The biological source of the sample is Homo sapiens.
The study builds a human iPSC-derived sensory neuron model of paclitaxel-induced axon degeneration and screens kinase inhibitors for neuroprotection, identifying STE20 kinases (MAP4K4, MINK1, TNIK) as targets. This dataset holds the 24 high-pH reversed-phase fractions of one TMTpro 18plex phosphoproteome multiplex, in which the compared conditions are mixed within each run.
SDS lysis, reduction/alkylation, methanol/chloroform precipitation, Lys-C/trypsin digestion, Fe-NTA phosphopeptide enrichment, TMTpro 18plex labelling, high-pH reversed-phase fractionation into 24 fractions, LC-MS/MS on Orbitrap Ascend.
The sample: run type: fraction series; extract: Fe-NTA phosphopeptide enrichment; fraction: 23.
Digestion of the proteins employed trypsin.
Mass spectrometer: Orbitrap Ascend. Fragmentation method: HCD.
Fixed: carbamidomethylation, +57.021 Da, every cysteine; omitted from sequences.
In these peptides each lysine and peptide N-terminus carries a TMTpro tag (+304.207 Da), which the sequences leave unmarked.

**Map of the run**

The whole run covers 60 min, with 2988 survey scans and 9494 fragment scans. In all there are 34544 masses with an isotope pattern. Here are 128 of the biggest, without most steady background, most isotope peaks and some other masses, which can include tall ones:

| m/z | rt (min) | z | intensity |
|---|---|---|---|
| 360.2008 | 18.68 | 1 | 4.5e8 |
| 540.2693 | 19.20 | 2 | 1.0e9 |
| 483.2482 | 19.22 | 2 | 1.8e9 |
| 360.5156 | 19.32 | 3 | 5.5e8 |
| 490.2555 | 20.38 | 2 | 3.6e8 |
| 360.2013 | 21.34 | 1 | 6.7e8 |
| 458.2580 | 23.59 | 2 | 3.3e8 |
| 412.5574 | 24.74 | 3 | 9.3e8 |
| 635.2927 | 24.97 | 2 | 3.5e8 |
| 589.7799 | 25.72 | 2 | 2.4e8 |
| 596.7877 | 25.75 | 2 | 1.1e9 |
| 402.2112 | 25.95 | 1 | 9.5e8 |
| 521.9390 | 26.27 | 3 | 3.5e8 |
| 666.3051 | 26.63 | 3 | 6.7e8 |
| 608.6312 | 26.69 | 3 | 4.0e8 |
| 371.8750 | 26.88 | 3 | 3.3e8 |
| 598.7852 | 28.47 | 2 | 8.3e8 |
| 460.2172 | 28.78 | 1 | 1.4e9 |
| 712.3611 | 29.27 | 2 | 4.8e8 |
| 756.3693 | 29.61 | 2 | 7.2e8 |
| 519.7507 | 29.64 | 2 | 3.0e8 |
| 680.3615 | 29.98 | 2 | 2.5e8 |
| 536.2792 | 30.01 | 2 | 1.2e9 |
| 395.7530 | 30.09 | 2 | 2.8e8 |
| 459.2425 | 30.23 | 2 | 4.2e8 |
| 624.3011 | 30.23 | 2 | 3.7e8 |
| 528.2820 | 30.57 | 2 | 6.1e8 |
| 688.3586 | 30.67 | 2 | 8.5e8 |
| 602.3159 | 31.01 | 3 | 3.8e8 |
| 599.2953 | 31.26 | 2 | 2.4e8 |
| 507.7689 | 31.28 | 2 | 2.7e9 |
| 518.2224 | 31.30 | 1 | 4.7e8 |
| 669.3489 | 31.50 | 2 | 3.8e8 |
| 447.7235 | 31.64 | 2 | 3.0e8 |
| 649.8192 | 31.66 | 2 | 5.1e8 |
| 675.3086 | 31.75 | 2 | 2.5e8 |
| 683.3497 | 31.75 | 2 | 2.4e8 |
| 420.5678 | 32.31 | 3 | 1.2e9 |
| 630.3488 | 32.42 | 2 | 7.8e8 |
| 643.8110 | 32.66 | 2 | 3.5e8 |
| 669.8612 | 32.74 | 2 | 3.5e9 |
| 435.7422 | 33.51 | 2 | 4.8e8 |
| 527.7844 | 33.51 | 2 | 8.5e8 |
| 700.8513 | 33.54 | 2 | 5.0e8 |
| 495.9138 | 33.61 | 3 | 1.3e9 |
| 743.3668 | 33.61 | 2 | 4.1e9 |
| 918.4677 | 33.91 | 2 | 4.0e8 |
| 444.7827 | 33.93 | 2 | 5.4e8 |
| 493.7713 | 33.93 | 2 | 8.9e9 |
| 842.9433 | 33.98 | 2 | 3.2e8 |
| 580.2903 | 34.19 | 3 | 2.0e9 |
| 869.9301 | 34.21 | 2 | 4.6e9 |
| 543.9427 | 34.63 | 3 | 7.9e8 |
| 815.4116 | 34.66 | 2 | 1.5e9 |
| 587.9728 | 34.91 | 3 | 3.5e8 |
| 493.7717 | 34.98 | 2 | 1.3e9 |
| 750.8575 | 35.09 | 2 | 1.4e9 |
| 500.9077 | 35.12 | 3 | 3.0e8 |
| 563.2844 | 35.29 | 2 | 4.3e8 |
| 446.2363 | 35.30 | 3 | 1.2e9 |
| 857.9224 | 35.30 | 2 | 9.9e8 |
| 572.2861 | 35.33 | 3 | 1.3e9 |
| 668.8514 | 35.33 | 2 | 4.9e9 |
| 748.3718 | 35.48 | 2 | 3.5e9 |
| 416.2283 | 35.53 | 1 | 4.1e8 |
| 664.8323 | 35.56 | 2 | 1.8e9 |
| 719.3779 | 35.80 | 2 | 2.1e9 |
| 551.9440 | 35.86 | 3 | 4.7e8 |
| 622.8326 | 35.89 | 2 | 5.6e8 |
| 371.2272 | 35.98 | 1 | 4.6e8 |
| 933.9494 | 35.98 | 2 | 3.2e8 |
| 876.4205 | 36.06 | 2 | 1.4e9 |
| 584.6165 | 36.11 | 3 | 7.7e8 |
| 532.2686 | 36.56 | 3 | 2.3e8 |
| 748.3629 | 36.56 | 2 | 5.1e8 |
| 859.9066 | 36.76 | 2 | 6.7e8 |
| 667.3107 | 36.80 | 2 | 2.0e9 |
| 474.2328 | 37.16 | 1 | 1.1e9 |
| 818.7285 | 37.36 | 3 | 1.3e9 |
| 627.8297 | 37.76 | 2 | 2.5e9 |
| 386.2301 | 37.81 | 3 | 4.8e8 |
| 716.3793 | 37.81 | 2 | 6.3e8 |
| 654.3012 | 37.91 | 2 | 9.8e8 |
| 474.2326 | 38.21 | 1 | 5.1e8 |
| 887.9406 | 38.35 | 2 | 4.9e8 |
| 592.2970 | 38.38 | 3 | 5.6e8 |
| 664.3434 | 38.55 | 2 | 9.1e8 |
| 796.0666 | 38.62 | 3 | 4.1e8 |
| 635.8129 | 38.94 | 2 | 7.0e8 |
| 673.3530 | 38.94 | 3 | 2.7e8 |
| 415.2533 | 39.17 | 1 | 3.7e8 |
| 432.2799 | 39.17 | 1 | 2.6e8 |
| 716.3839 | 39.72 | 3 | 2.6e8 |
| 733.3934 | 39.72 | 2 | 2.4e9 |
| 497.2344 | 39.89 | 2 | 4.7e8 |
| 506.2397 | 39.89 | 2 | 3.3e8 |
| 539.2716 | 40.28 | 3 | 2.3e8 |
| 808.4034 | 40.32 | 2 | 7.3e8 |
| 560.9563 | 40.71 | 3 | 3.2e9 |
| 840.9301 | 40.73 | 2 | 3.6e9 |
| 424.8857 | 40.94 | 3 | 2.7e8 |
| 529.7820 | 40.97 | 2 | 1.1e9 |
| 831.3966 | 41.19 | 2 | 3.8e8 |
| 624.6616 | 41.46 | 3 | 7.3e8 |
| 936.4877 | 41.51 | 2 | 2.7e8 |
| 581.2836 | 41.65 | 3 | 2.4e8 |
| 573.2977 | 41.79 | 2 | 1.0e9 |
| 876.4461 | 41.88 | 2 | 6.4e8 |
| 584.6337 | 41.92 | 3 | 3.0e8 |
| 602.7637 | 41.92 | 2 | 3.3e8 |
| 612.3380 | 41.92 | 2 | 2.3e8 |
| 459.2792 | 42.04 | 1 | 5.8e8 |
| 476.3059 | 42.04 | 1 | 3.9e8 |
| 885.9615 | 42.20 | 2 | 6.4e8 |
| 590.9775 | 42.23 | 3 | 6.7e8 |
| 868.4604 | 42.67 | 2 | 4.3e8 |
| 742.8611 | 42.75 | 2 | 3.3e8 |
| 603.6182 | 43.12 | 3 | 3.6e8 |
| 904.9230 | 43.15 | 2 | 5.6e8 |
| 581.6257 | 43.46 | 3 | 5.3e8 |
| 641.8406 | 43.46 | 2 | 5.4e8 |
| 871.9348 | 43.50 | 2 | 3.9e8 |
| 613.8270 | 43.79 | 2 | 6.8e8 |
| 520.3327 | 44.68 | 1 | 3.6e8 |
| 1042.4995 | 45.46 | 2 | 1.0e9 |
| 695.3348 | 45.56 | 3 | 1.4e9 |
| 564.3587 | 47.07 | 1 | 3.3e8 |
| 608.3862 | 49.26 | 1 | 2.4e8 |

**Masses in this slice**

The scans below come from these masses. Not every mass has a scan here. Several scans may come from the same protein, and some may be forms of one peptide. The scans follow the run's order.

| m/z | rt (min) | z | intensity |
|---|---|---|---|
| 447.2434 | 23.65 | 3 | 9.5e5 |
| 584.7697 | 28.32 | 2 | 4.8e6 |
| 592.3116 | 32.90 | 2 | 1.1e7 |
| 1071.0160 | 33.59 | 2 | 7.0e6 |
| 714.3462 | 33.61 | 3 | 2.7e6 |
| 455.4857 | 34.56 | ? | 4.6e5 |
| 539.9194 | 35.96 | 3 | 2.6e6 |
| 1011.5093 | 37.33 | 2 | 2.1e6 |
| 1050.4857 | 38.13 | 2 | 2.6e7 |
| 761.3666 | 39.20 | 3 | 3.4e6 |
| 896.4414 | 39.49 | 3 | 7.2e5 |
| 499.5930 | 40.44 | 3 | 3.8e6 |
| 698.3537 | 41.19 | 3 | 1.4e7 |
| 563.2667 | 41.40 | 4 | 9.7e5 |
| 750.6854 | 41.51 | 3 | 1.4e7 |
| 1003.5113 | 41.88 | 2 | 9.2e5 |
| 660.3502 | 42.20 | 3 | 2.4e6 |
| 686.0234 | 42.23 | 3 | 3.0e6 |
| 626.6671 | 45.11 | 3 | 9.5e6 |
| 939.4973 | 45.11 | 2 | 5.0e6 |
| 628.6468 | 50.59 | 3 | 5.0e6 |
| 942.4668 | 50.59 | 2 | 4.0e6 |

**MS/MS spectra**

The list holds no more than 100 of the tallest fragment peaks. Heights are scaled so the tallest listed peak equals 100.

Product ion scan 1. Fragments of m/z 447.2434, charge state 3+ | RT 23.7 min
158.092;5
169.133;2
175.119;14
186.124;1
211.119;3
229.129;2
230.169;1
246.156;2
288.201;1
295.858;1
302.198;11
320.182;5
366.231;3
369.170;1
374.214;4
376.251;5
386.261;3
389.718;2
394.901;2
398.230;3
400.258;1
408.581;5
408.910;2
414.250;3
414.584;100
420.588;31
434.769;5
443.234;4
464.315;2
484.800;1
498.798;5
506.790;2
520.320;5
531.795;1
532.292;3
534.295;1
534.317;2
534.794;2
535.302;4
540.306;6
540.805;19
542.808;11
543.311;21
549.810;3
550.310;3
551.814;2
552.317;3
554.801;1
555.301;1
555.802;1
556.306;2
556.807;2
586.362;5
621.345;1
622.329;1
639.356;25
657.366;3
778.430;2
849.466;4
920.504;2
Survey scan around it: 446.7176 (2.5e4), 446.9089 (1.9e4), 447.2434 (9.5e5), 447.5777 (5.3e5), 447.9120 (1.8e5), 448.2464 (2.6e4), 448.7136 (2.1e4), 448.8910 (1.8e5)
Likeliest peptide: AARPVS[+79.9663]QAR
Estimated probability: 95%
Could also be: n/a
Ion assignments: 158.092 is y1-NH3+, 175.119 is y1+, 229.129 is y2-NH3+, 246.156 is y2+, 302.198 is b3++, 320.182 is y6-H3PO4++, 369.170 is y6++, 374.214 is y3+, 376.251 is b1+, 398.230 is y7-H3PO4++, 400.258 is b5++, 414.584 is p-H3PO4+++, 434.769 is b6-H3PO4++, 443.234 is y4-H3PO4+, 498.798 is b7-H3PO4++, 534.317 is b8-H3PO4++, 586.362 is b3-NH3+, 639.356 is y6-H3PO4+

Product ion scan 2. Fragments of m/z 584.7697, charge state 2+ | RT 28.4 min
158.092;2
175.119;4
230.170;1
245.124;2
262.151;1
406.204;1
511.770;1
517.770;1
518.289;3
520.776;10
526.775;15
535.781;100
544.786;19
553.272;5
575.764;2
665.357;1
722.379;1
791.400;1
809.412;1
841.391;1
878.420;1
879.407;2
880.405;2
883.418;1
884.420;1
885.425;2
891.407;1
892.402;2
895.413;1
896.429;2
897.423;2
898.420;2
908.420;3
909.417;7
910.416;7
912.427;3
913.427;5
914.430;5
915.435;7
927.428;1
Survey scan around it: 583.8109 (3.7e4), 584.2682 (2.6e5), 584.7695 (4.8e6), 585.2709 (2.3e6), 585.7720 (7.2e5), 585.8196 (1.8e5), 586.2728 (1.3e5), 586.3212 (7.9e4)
Likeliest peptide: GSS[+79.9663]FGSSR
Estimated probability: 65%
Could also be: GS[+79.9663]SFGSSR, 35%
The fragments leave the site open.
Ion assignments, taking the likeliest candidate: 158.092 is y1-NH3+, 175.119 is y1+, 245.124 is y2-NH3+, 262.151 is y2+, 406.204 is y4+, 518.289 is b3-H3PO4+, 535.781 is p-H3PO4++, 553.272 is y5+, 575.764 is p-H2O++, 665.357 is b4-H3PO4+, 722.379 is b5-H3PO4+, 809.412 is b6-H3PO4+, 896.429 is b7-H3PO4+

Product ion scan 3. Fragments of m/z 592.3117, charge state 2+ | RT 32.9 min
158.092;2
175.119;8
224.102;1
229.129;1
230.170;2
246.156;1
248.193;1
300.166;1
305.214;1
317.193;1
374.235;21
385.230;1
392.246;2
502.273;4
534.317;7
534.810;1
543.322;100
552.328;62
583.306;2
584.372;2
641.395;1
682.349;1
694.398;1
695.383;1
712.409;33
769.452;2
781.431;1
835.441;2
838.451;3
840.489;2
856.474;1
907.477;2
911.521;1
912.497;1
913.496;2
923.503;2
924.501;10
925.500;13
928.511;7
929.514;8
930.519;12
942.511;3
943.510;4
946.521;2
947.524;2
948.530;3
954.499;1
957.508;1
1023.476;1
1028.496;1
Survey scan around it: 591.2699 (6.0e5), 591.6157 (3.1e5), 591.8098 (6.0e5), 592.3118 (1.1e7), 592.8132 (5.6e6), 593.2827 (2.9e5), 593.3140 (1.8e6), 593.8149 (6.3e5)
Likeliest peptide: S[+79.9663]PLGQAAR
Estimated probability: 99%
Could also be: n/a
Ion assignments: 158.092 is y1-NH3+, 175.119 is y1+, 229.129 is y2-NH3+, 246.156 is y2+, 300.166 is y3-NH3+, 305.214 is intact tag, 317.193 is y3+, 502.273 is y5+, 543.322 is p-H3PO4++, 583.306 is p-H2O++, 584.372 is b3-H3PO4+, 641.395 is b4-H3PO4+, 682.349 is b3+, 695.383 is y7-NH3+, 712.409 is y7+, 769.452 is b5-H3PO4+, 840.489 is b6-H3PO4+, 911.521 is b7-H3PO4+

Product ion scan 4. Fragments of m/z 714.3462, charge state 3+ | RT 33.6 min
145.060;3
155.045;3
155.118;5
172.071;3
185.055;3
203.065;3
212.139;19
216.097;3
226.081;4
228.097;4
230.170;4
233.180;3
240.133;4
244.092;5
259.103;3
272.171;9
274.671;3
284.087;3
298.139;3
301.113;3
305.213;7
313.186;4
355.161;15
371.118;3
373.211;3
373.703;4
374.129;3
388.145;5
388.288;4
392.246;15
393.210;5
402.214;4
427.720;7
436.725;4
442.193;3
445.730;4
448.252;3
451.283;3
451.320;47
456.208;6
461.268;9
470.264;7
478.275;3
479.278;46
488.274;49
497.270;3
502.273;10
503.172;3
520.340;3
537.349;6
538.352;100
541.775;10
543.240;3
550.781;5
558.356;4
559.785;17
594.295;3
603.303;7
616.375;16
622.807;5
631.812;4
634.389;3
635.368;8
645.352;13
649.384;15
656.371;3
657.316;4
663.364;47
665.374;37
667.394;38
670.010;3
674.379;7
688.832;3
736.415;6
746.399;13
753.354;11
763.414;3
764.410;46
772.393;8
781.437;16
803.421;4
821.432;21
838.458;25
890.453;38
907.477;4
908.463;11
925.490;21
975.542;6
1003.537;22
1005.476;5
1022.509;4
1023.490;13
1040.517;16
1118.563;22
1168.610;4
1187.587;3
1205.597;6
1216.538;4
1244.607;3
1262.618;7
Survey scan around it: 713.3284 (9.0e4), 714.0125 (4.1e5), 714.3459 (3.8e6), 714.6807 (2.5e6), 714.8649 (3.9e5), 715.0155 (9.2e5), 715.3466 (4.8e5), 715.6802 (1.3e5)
Likeliest peptide: SSPSTGS[+79.9663]LDSGNESK
Estimated probability: 90%
Could also be: SSPST[+79.9663]GSLDSGNESK, 5%
The fragments leave the site open.
Ion assignments, taking the likeliest candidate: 145.060 is int SG, 172.071 is int GN, 185.055 is int DS-H2O, 203.065 is int DS, 216.097 is int NE-CO, 226.081 is int NE-H2O, 244.092 is int NE, 259.103 is int SGN, 301.113 is int GNE, 305.213 is intact tag, 374.129 is int DSGN, 388.145 is int SGNE, 392.246 is b1+, 451.283 is a2+, 451.320 is y1+, 461.268 is b2-H2O+, 479.278 is b2+, 520.340 is y2-H2O+, 538.352 is y2+, 635.368 is a4+, 645.352 is b4-H2O+, 649.384 is y3-H2O+, 663.364 is b4+, 667.394 is y3+, 736.415 is a5+, 746.399 is b5-H2O+, 764.410 is b5+, 781.437 is y4+, 803.421 is b6-H2O+, 821.432 is b6+, 838.458 is y5+, 890.453 is b7-H3PO4+, 907.477 is y6-H2O+, 908.463 is y6-NH3+, 925.490 is y6+, 1003.537 is b8-H3PO4+, 1022.509 is y7-H2O+, 1023.490 is y7-NH3+, 1040.517 is y7+, 1118.563 is b9-H3PO4+, 1205.597 is b10-H3PO4+, 1216.538 is b9+, 1262.618 is b11-H3PO4+

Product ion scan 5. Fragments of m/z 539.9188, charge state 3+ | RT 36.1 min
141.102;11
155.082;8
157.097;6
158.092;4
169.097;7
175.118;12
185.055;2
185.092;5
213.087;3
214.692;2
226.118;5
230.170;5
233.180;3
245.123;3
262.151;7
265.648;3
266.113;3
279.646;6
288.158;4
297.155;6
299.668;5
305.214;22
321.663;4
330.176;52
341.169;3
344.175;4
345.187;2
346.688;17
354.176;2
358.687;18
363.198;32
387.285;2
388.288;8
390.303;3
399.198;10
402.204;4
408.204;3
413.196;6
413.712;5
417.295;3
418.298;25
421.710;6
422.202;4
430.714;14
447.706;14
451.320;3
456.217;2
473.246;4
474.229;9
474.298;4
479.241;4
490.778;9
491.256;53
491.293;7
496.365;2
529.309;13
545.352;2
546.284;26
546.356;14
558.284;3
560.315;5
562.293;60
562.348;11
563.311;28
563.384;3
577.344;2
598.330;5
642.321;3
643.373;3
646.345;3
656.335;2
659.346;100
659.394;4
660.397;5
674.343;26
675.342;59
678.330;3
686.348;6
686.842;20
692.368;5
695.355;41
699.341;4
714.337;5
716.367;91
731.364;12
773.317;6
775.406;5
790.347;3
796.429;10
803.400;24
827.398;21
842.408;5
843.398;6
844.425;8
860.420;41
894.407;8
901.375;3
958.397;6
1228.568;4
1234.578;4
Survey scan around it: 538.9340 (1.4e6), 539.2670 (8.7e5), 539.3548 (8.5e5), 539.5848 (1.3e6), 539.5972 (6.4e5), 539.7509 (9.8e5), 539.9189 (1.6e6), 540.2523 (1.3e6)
Likeliest peptide: WS[+79.9663]DQGPAQTSR with an M+1 precursor
Estimated probability: 99%
Could also be: n/a
Ion assignments: 141.102 is int PA-CO, 155.082 is int GP, 158.092 is y1-NH3+, 169.097 is int PA, 175.118 is y1+, 226.118 is int GPA, 245.123 is y2-NH3+, 262.151 is y2+, 297.155 is int PAQ, 305.214 is intact tag, 321.663 is y6-NH3++, 330.176 is y6++, 345.187 is y3-H2O+, 354.176 is int QGPA, 358.687 is y7++, 363.198 is y3+, 413.712 is y8-H2O++, 473.246 is y4-H2O+, 474.229 is y4-NH3+, 491.256 is y4+, 491.293 is b1+, 560.315 is b2-H3PO4+, 562.293 is y5+, 642.321 is y6-NH3+, 659.346 is y6+, 675.342 is b3-H3PO4+, 699.341 is y7-NH3+, 716.367 is y7+, 773.317 is b3+, 803.400 is b4-H3PO4+, 827.398 is y8-NH3+, 844.425 is y8+, 860.420 is b5-H3PO4+, 901.375 is b4+, 958.397 is b5+

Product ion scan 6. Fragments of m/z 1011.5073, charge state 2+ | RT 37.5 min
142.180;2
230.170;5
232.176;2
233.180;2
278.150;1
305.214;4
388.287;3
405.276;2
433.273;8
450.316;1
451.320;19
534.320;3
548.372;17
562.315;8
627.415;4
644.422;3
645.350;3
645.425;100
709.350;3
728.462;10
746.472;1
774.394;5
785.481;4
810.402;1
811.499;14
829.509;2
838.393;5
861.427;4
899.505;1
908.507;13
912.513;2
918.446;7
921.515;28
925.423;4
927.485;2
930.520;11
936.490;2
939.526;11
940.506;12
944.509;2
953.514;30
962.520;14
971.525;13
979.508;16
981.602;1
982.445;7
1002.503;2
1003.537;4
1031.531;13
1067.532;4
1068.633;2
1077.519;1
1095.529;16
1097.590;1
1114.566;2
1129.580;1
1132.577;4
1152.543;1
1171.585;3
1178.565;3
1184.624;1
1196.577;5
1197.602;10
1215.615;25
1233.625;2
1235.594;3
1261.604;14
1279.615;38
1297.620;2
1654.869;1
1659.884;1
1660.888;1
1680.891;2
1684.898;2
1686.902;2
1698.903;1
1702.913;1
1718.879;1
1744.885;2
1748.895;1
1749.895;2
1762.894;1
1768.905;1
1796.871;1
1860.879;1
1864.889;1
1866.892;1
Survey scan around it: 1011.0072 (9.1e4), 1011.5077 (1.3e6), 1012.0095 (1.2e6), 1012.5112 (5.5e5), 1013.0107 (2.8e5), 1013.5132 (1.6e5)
Likeliest peptide: QEM[+15.9949]ESGITT[+79.9663]PPK
Estimated probability: 98%
Could also be: n/a
Ion assignments: 305.214 is intact tag, 405.276 is a1+, 433.273 is b1+, 451.320 is y1+, 534.320 is a2+, 548.372 is y2+, 562.315 is b2+, 627.415 is y3-H2O+, 645.350 is b3-CH4SO+, 645.425 is y3+, 709.350 is b3+, 728.462 is y4-H3PO4+, 774.394 is b4-CH4SO+, 810.402 is a4+, 829.509 is y5-H3PO4+, 838.393 is b4+, 861.427 is b5-CH4SO+, 918.446 is b6-CH4SO+, 925.423 is b5+, 927.485 is y5+, 962.520 is p-H3PO4++, 979.508 is p-CH4SO++, 982.445 is b6+, 1002.503 is p-H2O++, 1031.531 is b7-CH4SO+, 1067.532 is a7+, 1077.519 is b7-H2O+, 1095.529 is b7+, 1097.590 is y7+, 1132.577 is b8-CH4SO+, 1178.565 is b8-H2O+, 1184.624 is y8+, 1196.577 is b8+, 1279.615 is b9-H3PO4+

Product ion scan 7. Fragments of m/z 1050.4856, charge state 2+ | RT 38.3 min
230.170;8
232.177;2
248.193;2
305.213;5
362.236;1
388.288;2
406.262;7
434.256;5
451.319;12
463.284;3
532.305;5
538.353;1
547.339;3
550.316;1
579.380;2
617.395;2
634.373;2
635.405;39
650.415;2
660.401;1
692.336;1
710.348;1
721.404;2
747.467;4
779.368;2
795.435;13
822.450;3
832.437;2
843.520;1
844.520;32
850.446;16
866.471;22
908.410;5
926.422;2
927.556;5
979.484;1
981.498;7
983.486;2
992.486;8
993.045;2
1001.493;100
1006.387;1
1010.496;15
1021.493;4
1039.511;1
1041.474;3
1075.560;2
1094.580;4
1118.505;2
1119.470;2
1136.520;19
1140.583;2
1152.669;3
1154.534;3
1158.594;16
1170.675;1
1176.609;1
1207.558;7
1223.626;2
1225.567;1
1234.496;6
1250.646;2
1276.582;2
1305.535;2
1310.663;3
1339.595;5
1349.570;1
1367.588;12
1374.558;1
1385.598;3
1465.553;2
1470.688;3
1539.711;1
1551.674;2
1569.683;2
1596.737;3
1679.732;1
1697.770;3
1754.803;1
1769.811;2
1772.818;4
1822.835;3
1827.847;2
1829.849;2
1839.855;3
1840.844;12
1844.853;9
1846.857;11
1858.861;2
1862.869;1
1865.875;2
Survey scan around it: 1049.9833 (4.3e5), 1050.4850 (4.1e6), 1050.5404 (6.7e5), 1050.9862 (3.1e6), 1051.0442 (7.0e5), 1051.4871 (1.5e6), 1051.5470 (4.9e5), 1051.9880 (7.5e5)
Likeliest peptide: TGSCS[+79.9663]ELDACPSK
Estimated probability: 50%
Could also be: TGS[+79.9663]CSELDACPSK, 45%
The fragments leave the site open.
Ion assignments, taking the likeliest candidate: 305.213 is intact tag, 406.262 is b1+, 451.319 is y1+, 463.284 is b2+, 532.305 is b3-H2O+, 538.353 is y2+, 550.316 is b3+, 617.395 is y3-H2O+, 635.405 is y3+, 692.336 is b4-H2O+, 710.348 is b4+, 779.368 is b5-H3PO4+, 795.435 is y4+, 866.471 is y5+, 908.410 is b6-H3PO4+, 981.498 is y6+, 1001.493 is p-H3PO4++, 1006.387 is b6+, 1021.493 is b7-H3PO4+, 1041.474 is p-H2O++, 1094.580 is y7+, 1119.470 is b7+, 1136.520 is b8-H3PO4+, 1207.558 is b9-H3PO4+, 1223.626 is y8+, 1234.496 is b8+, 1305.535 is b9+, 1367.588 is b10-H3PO4+, 1465.553 is b10+, 1539.711 is y11-H3PO4+, 1551.674 is b12-H3PO4+, 1596.737 is y12-H3PO4+

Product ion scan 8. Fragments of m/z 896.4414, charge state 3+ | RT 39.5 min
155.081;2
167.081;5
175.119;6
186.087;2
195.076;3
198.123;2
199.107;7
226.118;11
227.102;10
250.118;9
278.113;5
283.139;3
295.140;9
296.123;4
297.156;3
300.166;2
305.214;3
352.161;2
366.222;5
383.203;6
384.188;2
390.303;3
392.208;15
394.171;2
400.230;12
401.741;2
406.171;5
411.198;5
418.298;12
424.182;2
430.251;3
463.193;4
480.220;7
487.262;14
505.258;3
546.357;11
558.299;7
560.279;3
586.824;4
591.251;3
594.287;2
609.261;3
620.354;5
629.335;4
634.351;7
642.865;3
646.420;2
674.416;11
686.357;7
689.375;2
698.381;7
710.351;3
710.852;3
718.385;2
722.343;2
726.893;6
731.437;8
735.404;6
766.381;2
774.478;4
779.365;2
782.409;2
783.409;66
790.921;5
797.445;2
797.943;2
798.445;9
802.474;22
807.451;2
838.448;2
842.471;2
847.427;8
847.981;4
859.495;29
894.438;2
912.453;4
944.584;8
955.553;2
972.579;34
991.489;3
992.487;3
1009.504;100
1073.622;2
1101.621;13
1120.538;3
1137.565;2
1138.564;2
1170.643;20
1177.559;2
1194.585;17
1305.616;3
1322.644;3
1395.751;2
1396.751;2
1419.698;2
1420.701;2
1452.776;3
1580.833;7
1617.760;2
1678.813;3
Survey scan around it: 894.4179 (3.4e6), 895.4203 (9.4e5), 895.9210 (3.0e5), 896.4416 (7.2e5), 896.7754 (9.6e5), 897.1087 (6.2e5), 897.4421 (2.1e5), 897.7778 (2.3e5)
Likeliest peptide: LQQGAGLES[+79.9663]PQGQPEPGAASPQR
Estimated probability: 99%
Could also be: n/a
Ion assignments: 155.081 is int PG, 175.119 is y1+, 186.087 is int QG, 198.123 is int PQ-CO, 199.107 is int PE-CO, 226.118 is int PQ, 227.102 is int PE, 283.139 is int PQG, 297.156 is int PGAA, 305.214 is intact tag, 383.203 is y3-NH3+, 384.188 is int ASPQ, 390.303 is a1+, 392.208 is y8++, 400.230 is y3+, 411.198 is int PQGQ, 418.298 is b1+, 487.262 is y4+, 505.258 is y10++, 546.357 is b2+, 558.299 is y5+, 560.279 is y11-H2O++, 629.335 is y6+, 646.420 is a3+, 674.416 is b3+, 686.357 is y7+, 710.351 is y14++, 710.852 is y14++ iso1, 731.437 is b4+, 766.381 is y8-NH3+, 774.478 is a5+, 783.409 is y8+, 802.474 is b5+, 842.471 is b6-NH3+, 859.495 is b6+, 894.438 is y9-H2O+, 912.453 is y9+, 944.584 is a7+, 955.553 is b7-NH3+, 972.579 is b7+, 991.489 is y10-H2O+, 992.487 is y10-NH3+, 1009.504 is y10+, 1073.622 is a8+, 1101.621 is b8+, 1120.538 is y11-NH3+, 1137.565 is y11+, 1138.564 is y11+ iso1, 1170.643 is b9-H3PO4+, 1177.559 is y12-NH3+, 1194.585 is y12+, 1305.616 is y13-NH3+, 1322.644 is y13+, 1395.751 is b11-H3PO4+, 1396.751 is b11-H3PO4+ iso1, 1419.698 is y14+, 1420.701 is y14+ iso1, 1452.776 is b12-H3PO4+, 1580.833 is b13-H3PO4+, 1617.760 is y16-H3PO4+, 1678.813 is b13+

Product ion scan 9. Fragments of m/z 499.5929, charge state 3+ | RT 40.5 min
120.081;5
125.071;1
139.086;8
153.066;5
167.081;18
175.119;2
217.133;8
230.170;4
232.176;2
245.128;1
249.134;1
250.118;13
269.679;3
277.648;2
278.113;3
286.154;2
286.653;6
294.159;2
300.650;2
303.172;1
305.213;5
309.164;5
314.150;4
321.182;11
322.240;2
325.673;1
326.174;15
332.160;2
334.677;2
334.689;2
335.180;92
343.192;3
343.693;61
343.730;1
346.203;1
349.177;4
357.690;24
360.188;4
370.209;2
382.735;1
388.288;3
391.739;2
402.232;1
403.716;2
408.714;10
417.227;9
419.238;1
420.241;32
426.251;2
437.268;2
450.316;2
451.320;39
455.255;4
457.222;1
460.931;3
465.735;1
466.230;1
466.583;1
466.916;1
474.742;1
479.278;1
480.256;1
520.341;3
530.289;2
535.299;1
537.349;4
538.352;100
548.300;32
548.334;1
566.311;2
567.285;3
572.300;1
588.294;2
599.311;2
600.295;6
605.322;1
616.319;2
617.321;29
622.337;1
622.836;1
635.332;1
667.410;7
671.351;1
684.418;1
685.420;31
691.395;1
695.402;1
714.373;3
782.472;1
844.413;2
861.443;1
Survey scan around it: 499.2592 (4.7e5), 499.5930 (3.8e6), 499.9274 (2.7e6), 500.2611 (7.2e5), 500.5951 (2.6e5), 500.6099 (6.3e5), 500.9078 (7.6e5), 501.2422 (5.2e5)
Likeliest peptide: DQS[+79.9663]PFSK
Estimated probability: 99%
Could also be: n/a
Ion assignments: 120.081 is immonium F, 217.133 is int PF-CO, 245.128 is int PF, 269.679 is y2++, 305.213 is intact tag, 314.150 is int PFS-H2O, 332.160 is int PFS, 382.735 is y4-H2O++, 391.739 is y4++, 420.241 is b1+, 426.251 is y5-H3PO4++, 451.320 is y1+, 466.230 is y5-H2O++, 520.341 is y2-H2O+, 530.289 is b2-H2O+, 538.352 is y2+, 548.300 is b2+, 617.321 is b3-H3PO4+, 667.410 is y3-H2O+, 685.420 is y3+, 714.373 is b4-H3PO4+, 782.472 is y4+, 861.443 is b5-H3PO4+

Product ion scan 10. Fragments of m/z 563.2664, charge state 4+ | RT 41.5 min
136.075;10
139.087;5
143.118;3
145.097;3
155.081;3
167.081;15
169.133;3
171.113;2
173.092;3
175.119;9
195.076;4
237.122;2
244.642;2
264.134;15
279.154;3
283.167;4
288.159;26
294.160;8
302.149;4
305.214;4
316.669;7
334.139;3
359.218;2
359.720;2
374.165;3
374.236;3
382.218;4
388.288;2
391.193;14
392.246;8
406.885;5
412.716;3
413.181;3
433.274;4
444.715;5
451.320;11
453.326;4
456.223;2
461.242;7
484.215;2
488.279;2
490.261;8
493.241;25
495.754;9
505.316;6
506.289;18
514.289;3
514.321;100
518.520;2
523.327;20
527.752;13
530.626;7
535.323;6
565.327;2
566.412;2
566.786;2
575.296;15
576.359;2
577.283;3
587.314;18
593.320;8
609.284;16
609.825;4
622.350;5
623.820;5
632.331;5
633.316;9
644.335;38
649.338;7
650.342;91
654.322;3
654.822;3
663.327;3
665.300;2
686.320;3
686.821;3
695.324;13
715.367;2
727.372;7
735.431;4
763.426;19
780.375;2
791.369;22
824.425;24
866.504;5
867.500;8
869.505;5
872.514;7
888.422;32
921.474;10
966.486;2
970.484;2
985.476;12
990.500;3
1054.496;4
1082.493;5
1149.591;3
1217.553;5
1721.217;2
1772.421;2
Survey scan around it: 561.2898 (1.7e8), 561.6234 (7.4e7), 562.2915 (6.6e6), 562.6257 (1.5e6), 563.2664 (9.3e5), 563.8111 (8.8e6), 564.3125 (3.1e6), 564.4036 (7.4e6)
Likeliest peptide: SNSGLATYS[+79.9663]PPM[+15.9949]GPVSER
Estimated probability: 99%
Could also be: n/a
Ion assignments: 136.075 is immonium Y, 143.118 is int GL-CO, 145.097 is int AT-CO, 155.081 is int GP, 171.113 is int GL, 173.092 is int AT, 175.119 is y1+, 237.122 is y4-NH3++, 294.160 is y5++, 305.214 is intact tag, 374.165 is y3-NH3+, 391.193 is y3+, 392.246 is b1+, 412.716 is y8-CH4SO++, 444.715 is y8++, 461.242 is y9-CH4SO++, 488.279 is b2-H2O+, 490.261 is y4+, 493.241 is y9++, 506.289 is b2+, 527.752 is y10-H3PO4++, 565.327 is a3+, 587.314 is y5+, 593.320 is b3+, 609.284 is y11-H3PO4++, 622.350 is a4+, 632.331 is b4-H2O+, 633.316 is b4-NH3+, 644.335 is y6+, 650.342 is b4+, 695.324 is y13-H3PO4++, 727.372 is y7-CH4SO+, 735.431 is a5+, 763.426 is b5+, 780.375 is y15-H3PO4++, 791.369 is y7+, 824.425 is y8-CH4SO+, 888.422 is y8+, 921.474 is y9-CH4SO+, 985.476 is y9+, 1054.496 is y10-H3PO4+, 1217.553 is y11-H3PO4+

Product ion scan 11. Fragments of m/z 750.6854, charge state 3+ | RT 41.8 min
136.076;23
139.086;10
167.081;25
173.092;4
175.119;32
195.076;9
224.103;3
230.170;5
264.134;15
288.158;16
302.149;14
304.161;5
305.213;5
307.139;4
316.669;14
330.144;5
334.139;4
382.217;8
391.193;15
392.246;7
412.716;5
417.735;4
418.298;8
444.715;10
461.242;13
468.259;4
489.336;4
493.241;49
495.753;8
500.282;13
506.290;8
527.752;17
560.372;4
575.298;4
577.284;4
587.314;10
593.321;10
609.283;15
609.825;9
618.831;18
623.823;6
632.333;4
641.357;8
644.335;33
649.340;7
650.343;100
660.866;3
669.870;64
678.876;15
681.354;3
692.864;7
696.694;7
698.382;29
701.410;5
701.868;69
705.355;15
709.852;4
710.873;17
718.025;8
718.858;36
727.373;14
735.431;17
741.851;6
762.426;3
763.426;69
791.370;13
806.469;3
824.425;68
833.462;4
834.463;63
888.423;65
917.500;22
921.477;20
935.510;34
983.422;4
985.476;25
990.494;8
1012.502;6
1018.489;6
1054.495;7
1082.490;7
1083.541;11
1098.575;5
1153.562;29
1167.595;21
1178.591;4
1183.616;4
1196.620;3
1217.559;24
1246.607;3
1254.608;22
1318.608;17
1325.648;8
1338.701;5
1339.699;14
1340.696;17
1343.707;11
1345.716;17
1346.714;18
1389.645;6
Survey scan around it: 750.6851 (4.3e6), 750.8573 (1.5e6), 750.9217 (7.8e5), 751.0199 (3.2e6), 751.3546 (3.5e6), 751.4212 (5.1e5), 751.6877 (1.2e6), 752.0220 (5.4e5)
Same neutral mass as scan 10, at another charge and at about the same time. The peaks in common include that scan's y3+, y5+, y6+, y7+, y8+, y8++, y9+ and y9++.
Likeliest peptide: SNSGLATYS[+79.9663]PPM[+15.9949]GPVSER
Estimated probability: 99%
Could also be: n/a
Ion assignments: 136.076 is immonium Y, 173.092 is int AT, 175.119 is y1+, 304.161 is y2+, 305.213 is intact tag, 391.193 is y3+, 392.246 is b1+, 412.716 is y8-CH4SO++, 444.715 is y8++, 461.242 is y9-CH4SO++, 493.241 is y9++, 506.290 is b2+, 527.752 is y10-H3PO4++, 587.314 is y5+, 593.321 is b3+, 609.283 is y11-H3PO4++, 632.333 is b4-H2O+, 644.335 is y6+, 650.343 is b4+, 718.025 is p-H3PO4+++, 727.373 is y7-CH4SO+, 735.431 is a5+, 763.426 is b5+, 791.370 is y7+, 806.469 is a6+, 824.425 is y8-CH4SO+, 834.463 is b6+, 888.423 is y8+, 917.500 is b7-H2O+, 921.477 is y9-CH4SO+, 935.510 is b7+, 985.476 is y9+, 1054.495 is y10-H3PO4+, 1098.575 is b8+, 1167.595 is b9-H3PO4+, 1217.559 is y11-H3PO4+, 1318.608 is y12-H3PO4+, 1389.645 is y13-H3PO4+

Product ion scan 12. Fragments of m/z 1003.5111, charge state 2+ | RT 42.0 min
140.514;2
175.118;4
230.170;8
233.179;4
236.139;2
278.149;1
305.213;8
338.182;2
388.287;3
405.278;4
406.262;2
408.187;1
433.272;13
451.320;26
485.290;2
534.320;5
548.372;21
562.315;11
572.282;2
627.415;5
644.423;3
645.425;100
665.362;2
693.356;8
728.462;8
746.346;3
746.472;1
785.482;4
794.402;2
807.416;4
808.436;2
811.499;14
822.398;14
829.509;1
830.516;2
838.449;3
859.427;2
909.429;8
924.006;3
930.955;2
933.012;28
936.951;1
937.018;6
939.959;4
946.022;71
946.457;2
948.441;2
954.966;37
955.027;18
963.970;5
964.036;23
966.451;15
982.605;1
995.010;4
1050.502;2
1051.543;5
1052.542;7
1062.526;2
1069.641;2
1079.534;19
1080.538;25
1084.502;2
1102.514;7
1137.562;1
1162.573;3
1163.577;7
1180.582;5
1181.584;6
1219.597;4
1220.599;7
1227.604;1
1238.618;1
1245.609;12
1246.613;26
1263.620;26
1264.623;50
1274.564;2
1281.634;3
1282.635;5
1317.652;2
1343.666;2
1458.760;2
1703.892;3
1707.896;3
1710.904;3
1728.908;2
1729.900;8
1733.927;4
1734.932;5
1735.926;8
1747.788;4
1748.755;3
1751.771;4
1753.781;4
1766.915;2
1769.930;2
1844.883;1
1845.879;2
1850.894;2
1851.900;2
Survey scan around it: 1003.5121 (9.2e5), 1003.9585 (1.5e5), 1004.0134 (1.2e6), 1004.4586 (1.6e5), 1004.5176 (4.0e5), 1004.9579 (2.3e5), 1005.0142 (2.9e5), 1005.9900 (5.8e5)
Compared with scan 6, the neutral mass is about 15.99 Da lighter. Shared peaks include that scan's b1+, b2+, y1+, y2+ and y3+. Shifted by that mass: scan 6's b3+ to 693.356, b4+ to 822.398, b5+ to 909.429, b6+ to 966.451, b7+ to 1079.534.
Likeliest peptide: QEMESGITT[+79.9663]PPK
Estimated probability: 98%
Could also be: n/a
Ion assignments: 305.213 is intact tag, 405.278 is a1+, 433.272 is b1+, 451.320 is y1+, 534.320 is a2+, 548.372 is y2+, 562.315 is b2+, 627.415 is y3-H2O+, 645.425 is y3+, 665.362 is a3+, 693.356 is b3+, 728.462 is y4-H3PO4+, 794.402 is a4+, 808.436 is y4-H2O+, 822.398 is b4+, 829.509 is y5-H3PO4+, 909.429 is b5+, 948.441 is b6-H2O+, 966.451 is b6+, 1051.543 is a7+, 1079.534 is b7+, 1080.538 is b7+ iso1, 1162.573 is b8-H2O+, 1180.582 is b8+, 1181.584 is b8+ iso1, 1263.620 is b9-H3PO4+

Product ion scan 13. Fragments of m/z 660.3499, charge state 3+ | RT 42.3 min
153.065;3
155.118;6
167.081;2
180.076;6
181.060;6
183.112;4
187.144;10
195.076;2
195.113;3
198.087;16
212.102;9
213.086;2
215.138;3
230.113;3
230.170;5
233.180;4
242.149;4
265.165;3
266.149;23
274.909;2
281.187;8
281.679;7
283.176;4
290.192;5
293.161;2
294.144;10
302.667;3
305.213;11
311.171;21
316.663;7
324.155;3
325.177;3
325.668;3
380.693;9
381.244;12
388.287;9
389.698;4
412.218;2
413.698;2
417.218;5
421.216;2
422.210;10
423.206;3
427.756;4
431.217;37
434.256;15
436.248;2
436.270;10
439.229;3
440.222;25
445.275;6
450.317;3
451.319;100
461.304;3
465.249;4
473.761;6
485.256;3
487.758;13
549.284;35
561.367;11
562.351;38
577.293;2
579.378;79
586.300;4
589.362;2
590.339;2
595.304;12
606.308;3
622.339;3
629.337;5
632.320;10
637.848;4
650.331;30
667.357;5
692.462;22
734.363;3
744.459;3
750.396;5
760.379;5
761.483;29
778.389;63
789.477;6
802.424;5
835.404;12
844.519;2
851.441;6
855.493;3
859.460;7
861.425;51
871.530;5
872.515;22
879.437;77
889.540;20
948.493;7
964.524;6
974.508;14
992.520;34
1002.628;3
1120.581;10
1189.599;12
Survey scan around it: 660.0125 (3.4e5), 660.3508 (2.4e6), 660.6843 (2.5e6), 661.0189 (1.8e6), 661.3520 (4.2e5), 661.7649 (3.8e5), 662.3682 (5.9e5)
Likeliest peptide: EDTQTLQS[+79.9663]LQK
Estimated probability: 99%
Could also be: n/a
Ion assignments: 187.144 is int TL-CO, 212.102 is int TQ-H2O, 215.138 is int TL, 230.113 is int TQ, 242.149 is int LQ, 281.679 is y2-NH3++, 290.192 is y2++, 305.213 is intact tag, 381.244 is y4-H3PO4++, 434.256 is b1+, 445.275 is y5-H3PO4++, 451.319 is y1+, 485.256 is y5-H2O++, 549.284 is b2+, 561.367 is y2-H2O+, 562.351 is y2-NH3+, 579.378 is y2+, 622.339 is a3+, 632.320 is b3-H2O+, 650.331 is b3+, 692.462 is y3+, 750.396 is a4+, 760.379 is b4-H2O+, 761.483 is y4-H3PO4+, 778.389 is b4+, 851.441 is a5+, 859.460 is y4+, 861.425 is b5-H2O+, 879.437 is b5+, 889.540 is y5-H3PO4+, 964.524 is a6+, 974.508 is b6-H2O+, 992.520 is b6+, 1002.628 is y6-H3PO4+, 1120.581 is b7+, 1189.599 is b8-H3PO4+

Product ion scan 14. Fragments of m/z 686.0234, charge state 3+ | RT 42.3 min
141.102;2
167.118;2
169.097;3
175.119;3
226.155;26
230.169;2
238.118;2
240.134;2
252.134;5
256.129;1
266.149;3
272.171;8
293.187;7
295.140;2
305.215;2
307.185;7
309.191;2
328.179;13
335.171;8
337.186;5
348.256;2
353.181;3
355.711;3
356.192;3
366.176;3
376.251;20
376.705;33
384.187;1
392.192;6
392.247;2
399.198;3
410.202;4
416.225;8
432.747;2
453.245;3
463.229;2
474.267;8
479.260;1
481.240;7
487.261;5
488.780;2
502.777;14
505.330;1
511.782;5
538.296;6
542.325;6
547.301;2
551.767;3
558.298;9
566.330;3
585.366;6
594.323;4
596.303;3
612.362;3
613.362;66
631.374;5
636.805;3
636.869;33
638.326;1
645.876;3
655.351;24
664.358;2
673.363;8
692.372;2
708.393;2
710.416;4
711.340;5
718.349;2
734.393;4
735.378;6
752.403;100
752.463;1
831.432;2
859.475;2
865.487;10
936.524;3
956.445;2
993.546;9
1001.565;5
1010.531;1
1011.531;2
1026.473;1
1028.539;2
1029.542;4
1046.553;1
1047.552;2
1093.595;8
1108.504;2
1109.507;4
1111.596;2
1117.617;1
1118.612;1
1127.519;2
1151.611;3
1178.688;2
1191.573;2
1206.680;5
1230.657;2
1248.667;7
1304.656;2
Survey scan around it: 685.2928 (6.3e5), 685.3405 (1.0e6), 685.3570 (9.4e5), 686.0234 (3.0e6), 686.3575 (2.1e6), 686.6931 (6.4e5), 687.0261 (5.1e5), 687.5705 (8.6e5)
Likeliest peptide: APS[+79.9663]APPGTGALPPAAPSGR
Estimated probability: 99%
Could also be: n/a
Ion assignments: 141.102 is int AP-CO, 169.097 is int AP, 175.119 is y1+, 238.118 is int PGT-H2O, 240.134 is int PAA, 252.134 is int PPG, 256.129 is int PGT, 266.149 is int APP, 305.215 is intact tag, 328.179 is y7++, 337.186 is int PPAA, 348.256 is a1+, 353.181 is int PPGT, 376.251 is b1+, 376.705 is y8++, 384.187 is int PGTGA, 399.198 is y4-NH3+, 410.202 is int PPGTG, 416.225 is y4+, 481.240 is int PPGTGA, 487.261 is y5+, 542.325 is b3-H3PO4+, 558.298 is y6+, 613.362 is b4-H3PO4+, 638.326 is y7-NH3+, 655.351 is y7+, 664.358 is y15-H2O++, 673.363 is y15++, 710.416 is b5-H3PO4+, 711.340 is b4+, 734.393 is y8-H2O+, 735.378 is y8-NH3+, 752.403 is y8+, 865.487 is y9+, 936.524 is y10+, 993.546 is y11+, 1093.595 is b10-H3PO4+, 1151.611 is y13+, 1191.573 is b10+, 1206.680 is b11-H3PO4+, 1230.657 is y14-H2O+, 1248.667 is y14+, 1304.656 is b11+

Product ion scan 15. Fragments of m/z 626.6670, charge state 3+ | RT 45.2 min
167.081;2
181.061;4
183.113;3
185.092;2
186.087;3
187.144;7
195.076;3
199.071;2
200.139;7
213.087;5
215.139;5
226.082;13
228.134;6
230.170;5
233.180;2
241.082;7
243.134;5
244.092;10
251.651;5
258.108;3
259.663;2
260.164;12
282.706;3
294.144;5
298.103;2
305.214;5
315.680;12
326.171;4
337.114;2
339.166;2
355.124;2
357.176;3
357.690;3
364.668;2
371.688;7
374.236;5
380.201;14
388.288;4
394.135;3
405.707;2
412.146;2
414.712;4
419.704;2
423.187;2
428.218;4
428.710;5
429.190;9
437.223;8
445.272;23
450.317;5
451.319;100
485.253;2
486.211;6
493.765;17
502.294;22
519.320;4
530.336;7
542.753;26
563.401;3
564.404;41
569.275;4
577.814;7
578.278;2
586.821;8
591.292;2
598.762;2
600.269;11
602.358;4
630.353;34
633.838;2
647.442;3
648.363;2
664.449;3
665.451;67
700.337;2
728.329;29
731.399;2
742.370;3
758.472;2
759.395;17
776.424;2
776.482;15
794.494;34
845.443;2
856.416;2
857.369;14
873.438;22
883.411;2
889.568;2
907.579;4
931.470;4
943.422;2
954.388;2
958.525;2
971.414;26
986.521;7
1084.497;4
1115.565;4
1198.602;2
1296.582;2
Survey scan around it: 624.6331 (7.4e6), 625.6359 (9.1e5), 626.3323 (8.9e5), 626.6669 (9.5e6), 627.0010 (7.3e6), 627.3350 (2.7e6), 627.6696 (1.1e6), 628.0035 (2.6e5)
Likeliest peptide: S[+79.9663]AGQENLETLK
Estimated probability: 99%
Could also be: n/a
Ion assignments: 186.087 is int GQ, 187.144 is int TL-CO, 200.139 is int NL-CO, 215.139 is int TL, 226.082 is int EN-H2O, 228.134 is int NL, 243.134 is int LE, 244.092 is int EN, 258.108 is int QE, 282.706 is y2++, 305.214 is intact tag, 339.166 is int ENL-H2O, 357.176 is int ENL, 445.272 is b2-H3PO4+, 451.319 is y1+, 502.294 is b3-H3PO4+, 564.404 is y2+, 600.269 is b3+, 630.353 is b4-H3PO4+, 647.442 is y3-H2O+, 665.451 is y3+, 700.337 is a4+, 728.329 is b4+, 759.395 is b5-H3PO4+, 776.482 is y4-H2O+, 794.494 is y4+, 857.369 is b5+, 873.438 is b6-H3PO4+, 889.568 is y5-H2O+, 907.579 is y5+, 943.422 is a6+, 954.388 is b6-NH3+, 971.414 is b6+, 986.521 is b7-H3PO4+, 1084.497 is b7+, 1115.565 is b8-H3PO4+, 1296.582 is b9-H2O+

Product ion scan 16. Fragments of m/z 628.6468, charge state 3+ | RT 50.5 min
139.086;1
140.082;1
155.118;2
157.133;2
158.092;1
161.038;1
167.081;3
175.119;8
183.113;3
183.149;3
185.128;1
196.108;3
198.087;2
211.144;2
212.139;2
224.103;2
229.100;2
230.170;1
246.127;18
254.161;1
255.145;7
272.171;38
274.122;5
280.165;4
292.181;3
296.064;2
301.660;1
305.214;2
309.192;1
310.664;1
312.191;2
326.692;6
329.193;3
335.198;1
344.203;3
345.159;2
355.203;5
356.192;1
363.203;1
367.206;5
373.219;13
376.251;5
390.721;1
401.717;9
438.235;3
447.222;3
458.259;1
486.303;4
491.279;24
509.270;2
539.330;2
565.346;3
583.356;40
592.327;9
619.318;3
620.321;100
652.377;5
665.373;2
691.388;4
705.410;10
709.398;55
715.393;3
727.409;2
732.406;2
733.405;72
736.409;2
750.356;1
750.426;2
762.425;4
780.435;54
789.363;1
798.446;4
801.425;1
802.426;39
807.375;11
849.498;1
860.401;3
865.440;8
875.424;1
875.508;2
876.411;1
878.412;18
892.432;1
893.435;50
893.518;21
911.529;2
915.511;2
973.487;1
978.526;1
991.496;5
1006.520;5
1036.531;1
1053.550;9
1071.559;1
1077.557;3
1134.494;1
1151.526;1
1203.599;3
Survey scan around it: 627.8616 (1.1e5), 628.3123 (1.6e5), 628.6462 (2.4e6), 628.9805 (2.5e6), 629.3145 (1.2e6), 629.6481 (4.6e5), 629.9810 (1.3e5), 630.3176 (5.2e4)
Likeliest peptide: ADEICIAGS[+79.9663]PLTPR
Estimated probability: 99%
Could also be: n/a
Ion assignments: 157.133 is int IA-CO, 158.092 is y1-NH3+, 175.119 is y1+, 183.149 is int PL-CO, 185.128 is int IA, 211.144 is int PL, 246.127 is int IC-CO, 254.161 is y2-H2O+, 255.145 is y2-NH3+, 272.171 is y2+, 274.122 is int IC, 292.181 is y5++, 296.064 is int AGS[+79.9663], 305.214 is intact tag, 312.191 is int PLT, 326.692 is y6-H3PO4++, 345.159 is int CIA, 356.192 is y3-NH3+, 373.219 is y3+, 376.251 is b1+, 390.721 is y8-H3PO4++, 486.303 is y4+, 491.279 is b2+, 565.346 is y5-H2O+, 583.356 is y5+, 592.327 is a3+, 620.321 is b3+, 652.377 is y6-H3PO4+, 705.410 is a4+, 709.398 is y7-H3PO4+, 715.393 is b4-H2O+, 733.405 is b4+, 750.356 is y6+, 780.435 is y8-H3PO4+, 789.363 is y7-H2O+, 807.375 is y7+, 860.401 is y8-H2O+, 865.440 is a5+, 875.424 is b5-H2O+, 878.412 is y8+, 893.435 is b5+, 893.518 is y9-H3PO4+, 973.487 is y9-H2O+, 978.526 is a6+, 991.496 is y9+, 1006.520 is b6+, 1053.550 is y10-H3PO4+, 1077.557 is b7+, 1134.494 is y10-NH3+, 1151.526 is y10+, 1203.599 is b9-H3PO4+

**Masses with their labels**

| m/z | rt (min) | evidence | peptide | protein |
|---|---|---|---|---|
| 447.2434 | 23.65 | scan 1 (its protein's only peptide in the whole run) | AARPVS[+79.9663]QAR | AHDC1 (rests on one peptide) |
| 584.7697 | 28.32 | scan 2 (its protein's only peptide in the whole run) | GSS[+79.9663]FGSSR (site uncertain) | SIPA1L2 (rests on one peptide) |
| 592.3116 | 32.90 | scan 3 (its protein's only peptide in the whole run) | S[+79.9663]PLGQAAR | KCNIP2 (rests on one peptide) |
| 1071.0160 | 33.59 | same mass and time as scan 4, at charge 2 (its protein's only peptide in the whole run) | SSPSTGS[+79.9663]LDSGNESK (site uncertain) | ACAP2 (rests on one peptide) |
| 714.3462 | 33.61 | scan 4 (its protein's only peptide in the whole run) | SSPSTGS[+79.9663]LDSGNESK (site uncertain) | ACAP2 (rests on one peptide) |
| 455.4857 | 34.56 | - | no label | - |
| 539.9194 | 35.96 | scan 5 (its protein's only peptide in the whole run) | WS[+79.9663]DQGPAQTSR with an M+1 precursor | TNKS1BP1 (rests on one peptide) |
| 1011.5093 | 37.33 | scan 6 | QEM[+15.9949]ESGITT[+79.9663]PPK | NF1 |
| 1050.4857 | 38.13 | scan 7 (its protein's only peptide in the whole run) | TGSCS[+79.9663]ELDACPSK (site uncertain) | KIF13A (rests on one peptide) |
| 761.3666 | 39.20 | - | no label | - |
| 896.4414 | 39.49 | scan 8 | LQQGAGLES[+79.9663]PQGQPEPGAASPQR | CCDC86 |
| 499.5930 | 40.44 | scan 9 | DQS[+79.9663]PFSK | PPIG |
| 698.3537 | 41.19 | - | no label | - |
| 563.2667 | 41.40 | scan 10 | SNSGLATYS[+79.9663]PPM[+15.9949]GPVSER | NF1 |
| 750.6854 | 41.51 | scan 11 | SNSGLATYS[+79.9663]PPM[+15.9949]GPVSER | NF1 |
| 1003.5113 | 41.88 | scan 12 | QEMESGITT[+79.9663]PPK | NF1 |
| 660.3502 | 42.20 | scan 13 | EDTQTLQS[+79.9663]LQK | NES |
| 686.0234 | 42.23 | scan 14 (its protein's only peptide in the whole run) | APS[+79.9663]APPGTGALPPAAPSGR | IRF2BPL (rests on one peptide) |
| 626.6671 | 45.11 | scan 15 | S[+79.9663]AGQENLETLK | NES |
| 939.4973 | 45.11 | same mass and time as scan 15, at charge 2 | S[+79.9663]AGQENLETLK | NES |
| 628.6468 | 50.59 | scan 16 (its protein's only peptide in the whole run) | ADEICIAGS[+79.9663]PLTPR | RBL2 (rests on one peptide) |
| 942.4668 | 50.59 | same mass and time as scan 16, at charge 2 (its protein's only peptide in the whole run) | ADEICIAGS[+79.9663]PLTPR | RBL2 (rests on one peptide) |

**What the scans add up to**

- Scans 6, 10, 11 and 12: 2 peptides of Neurofibromin (NF1, P21359). These scans cover residues 856-873 and 2557-2568 of its 2839 residues.
- Scans 13 and 15: 2 peptides of Nestin (NES, P48681). These scans cover residues 620-630 and 831-841 of its 1621 residues.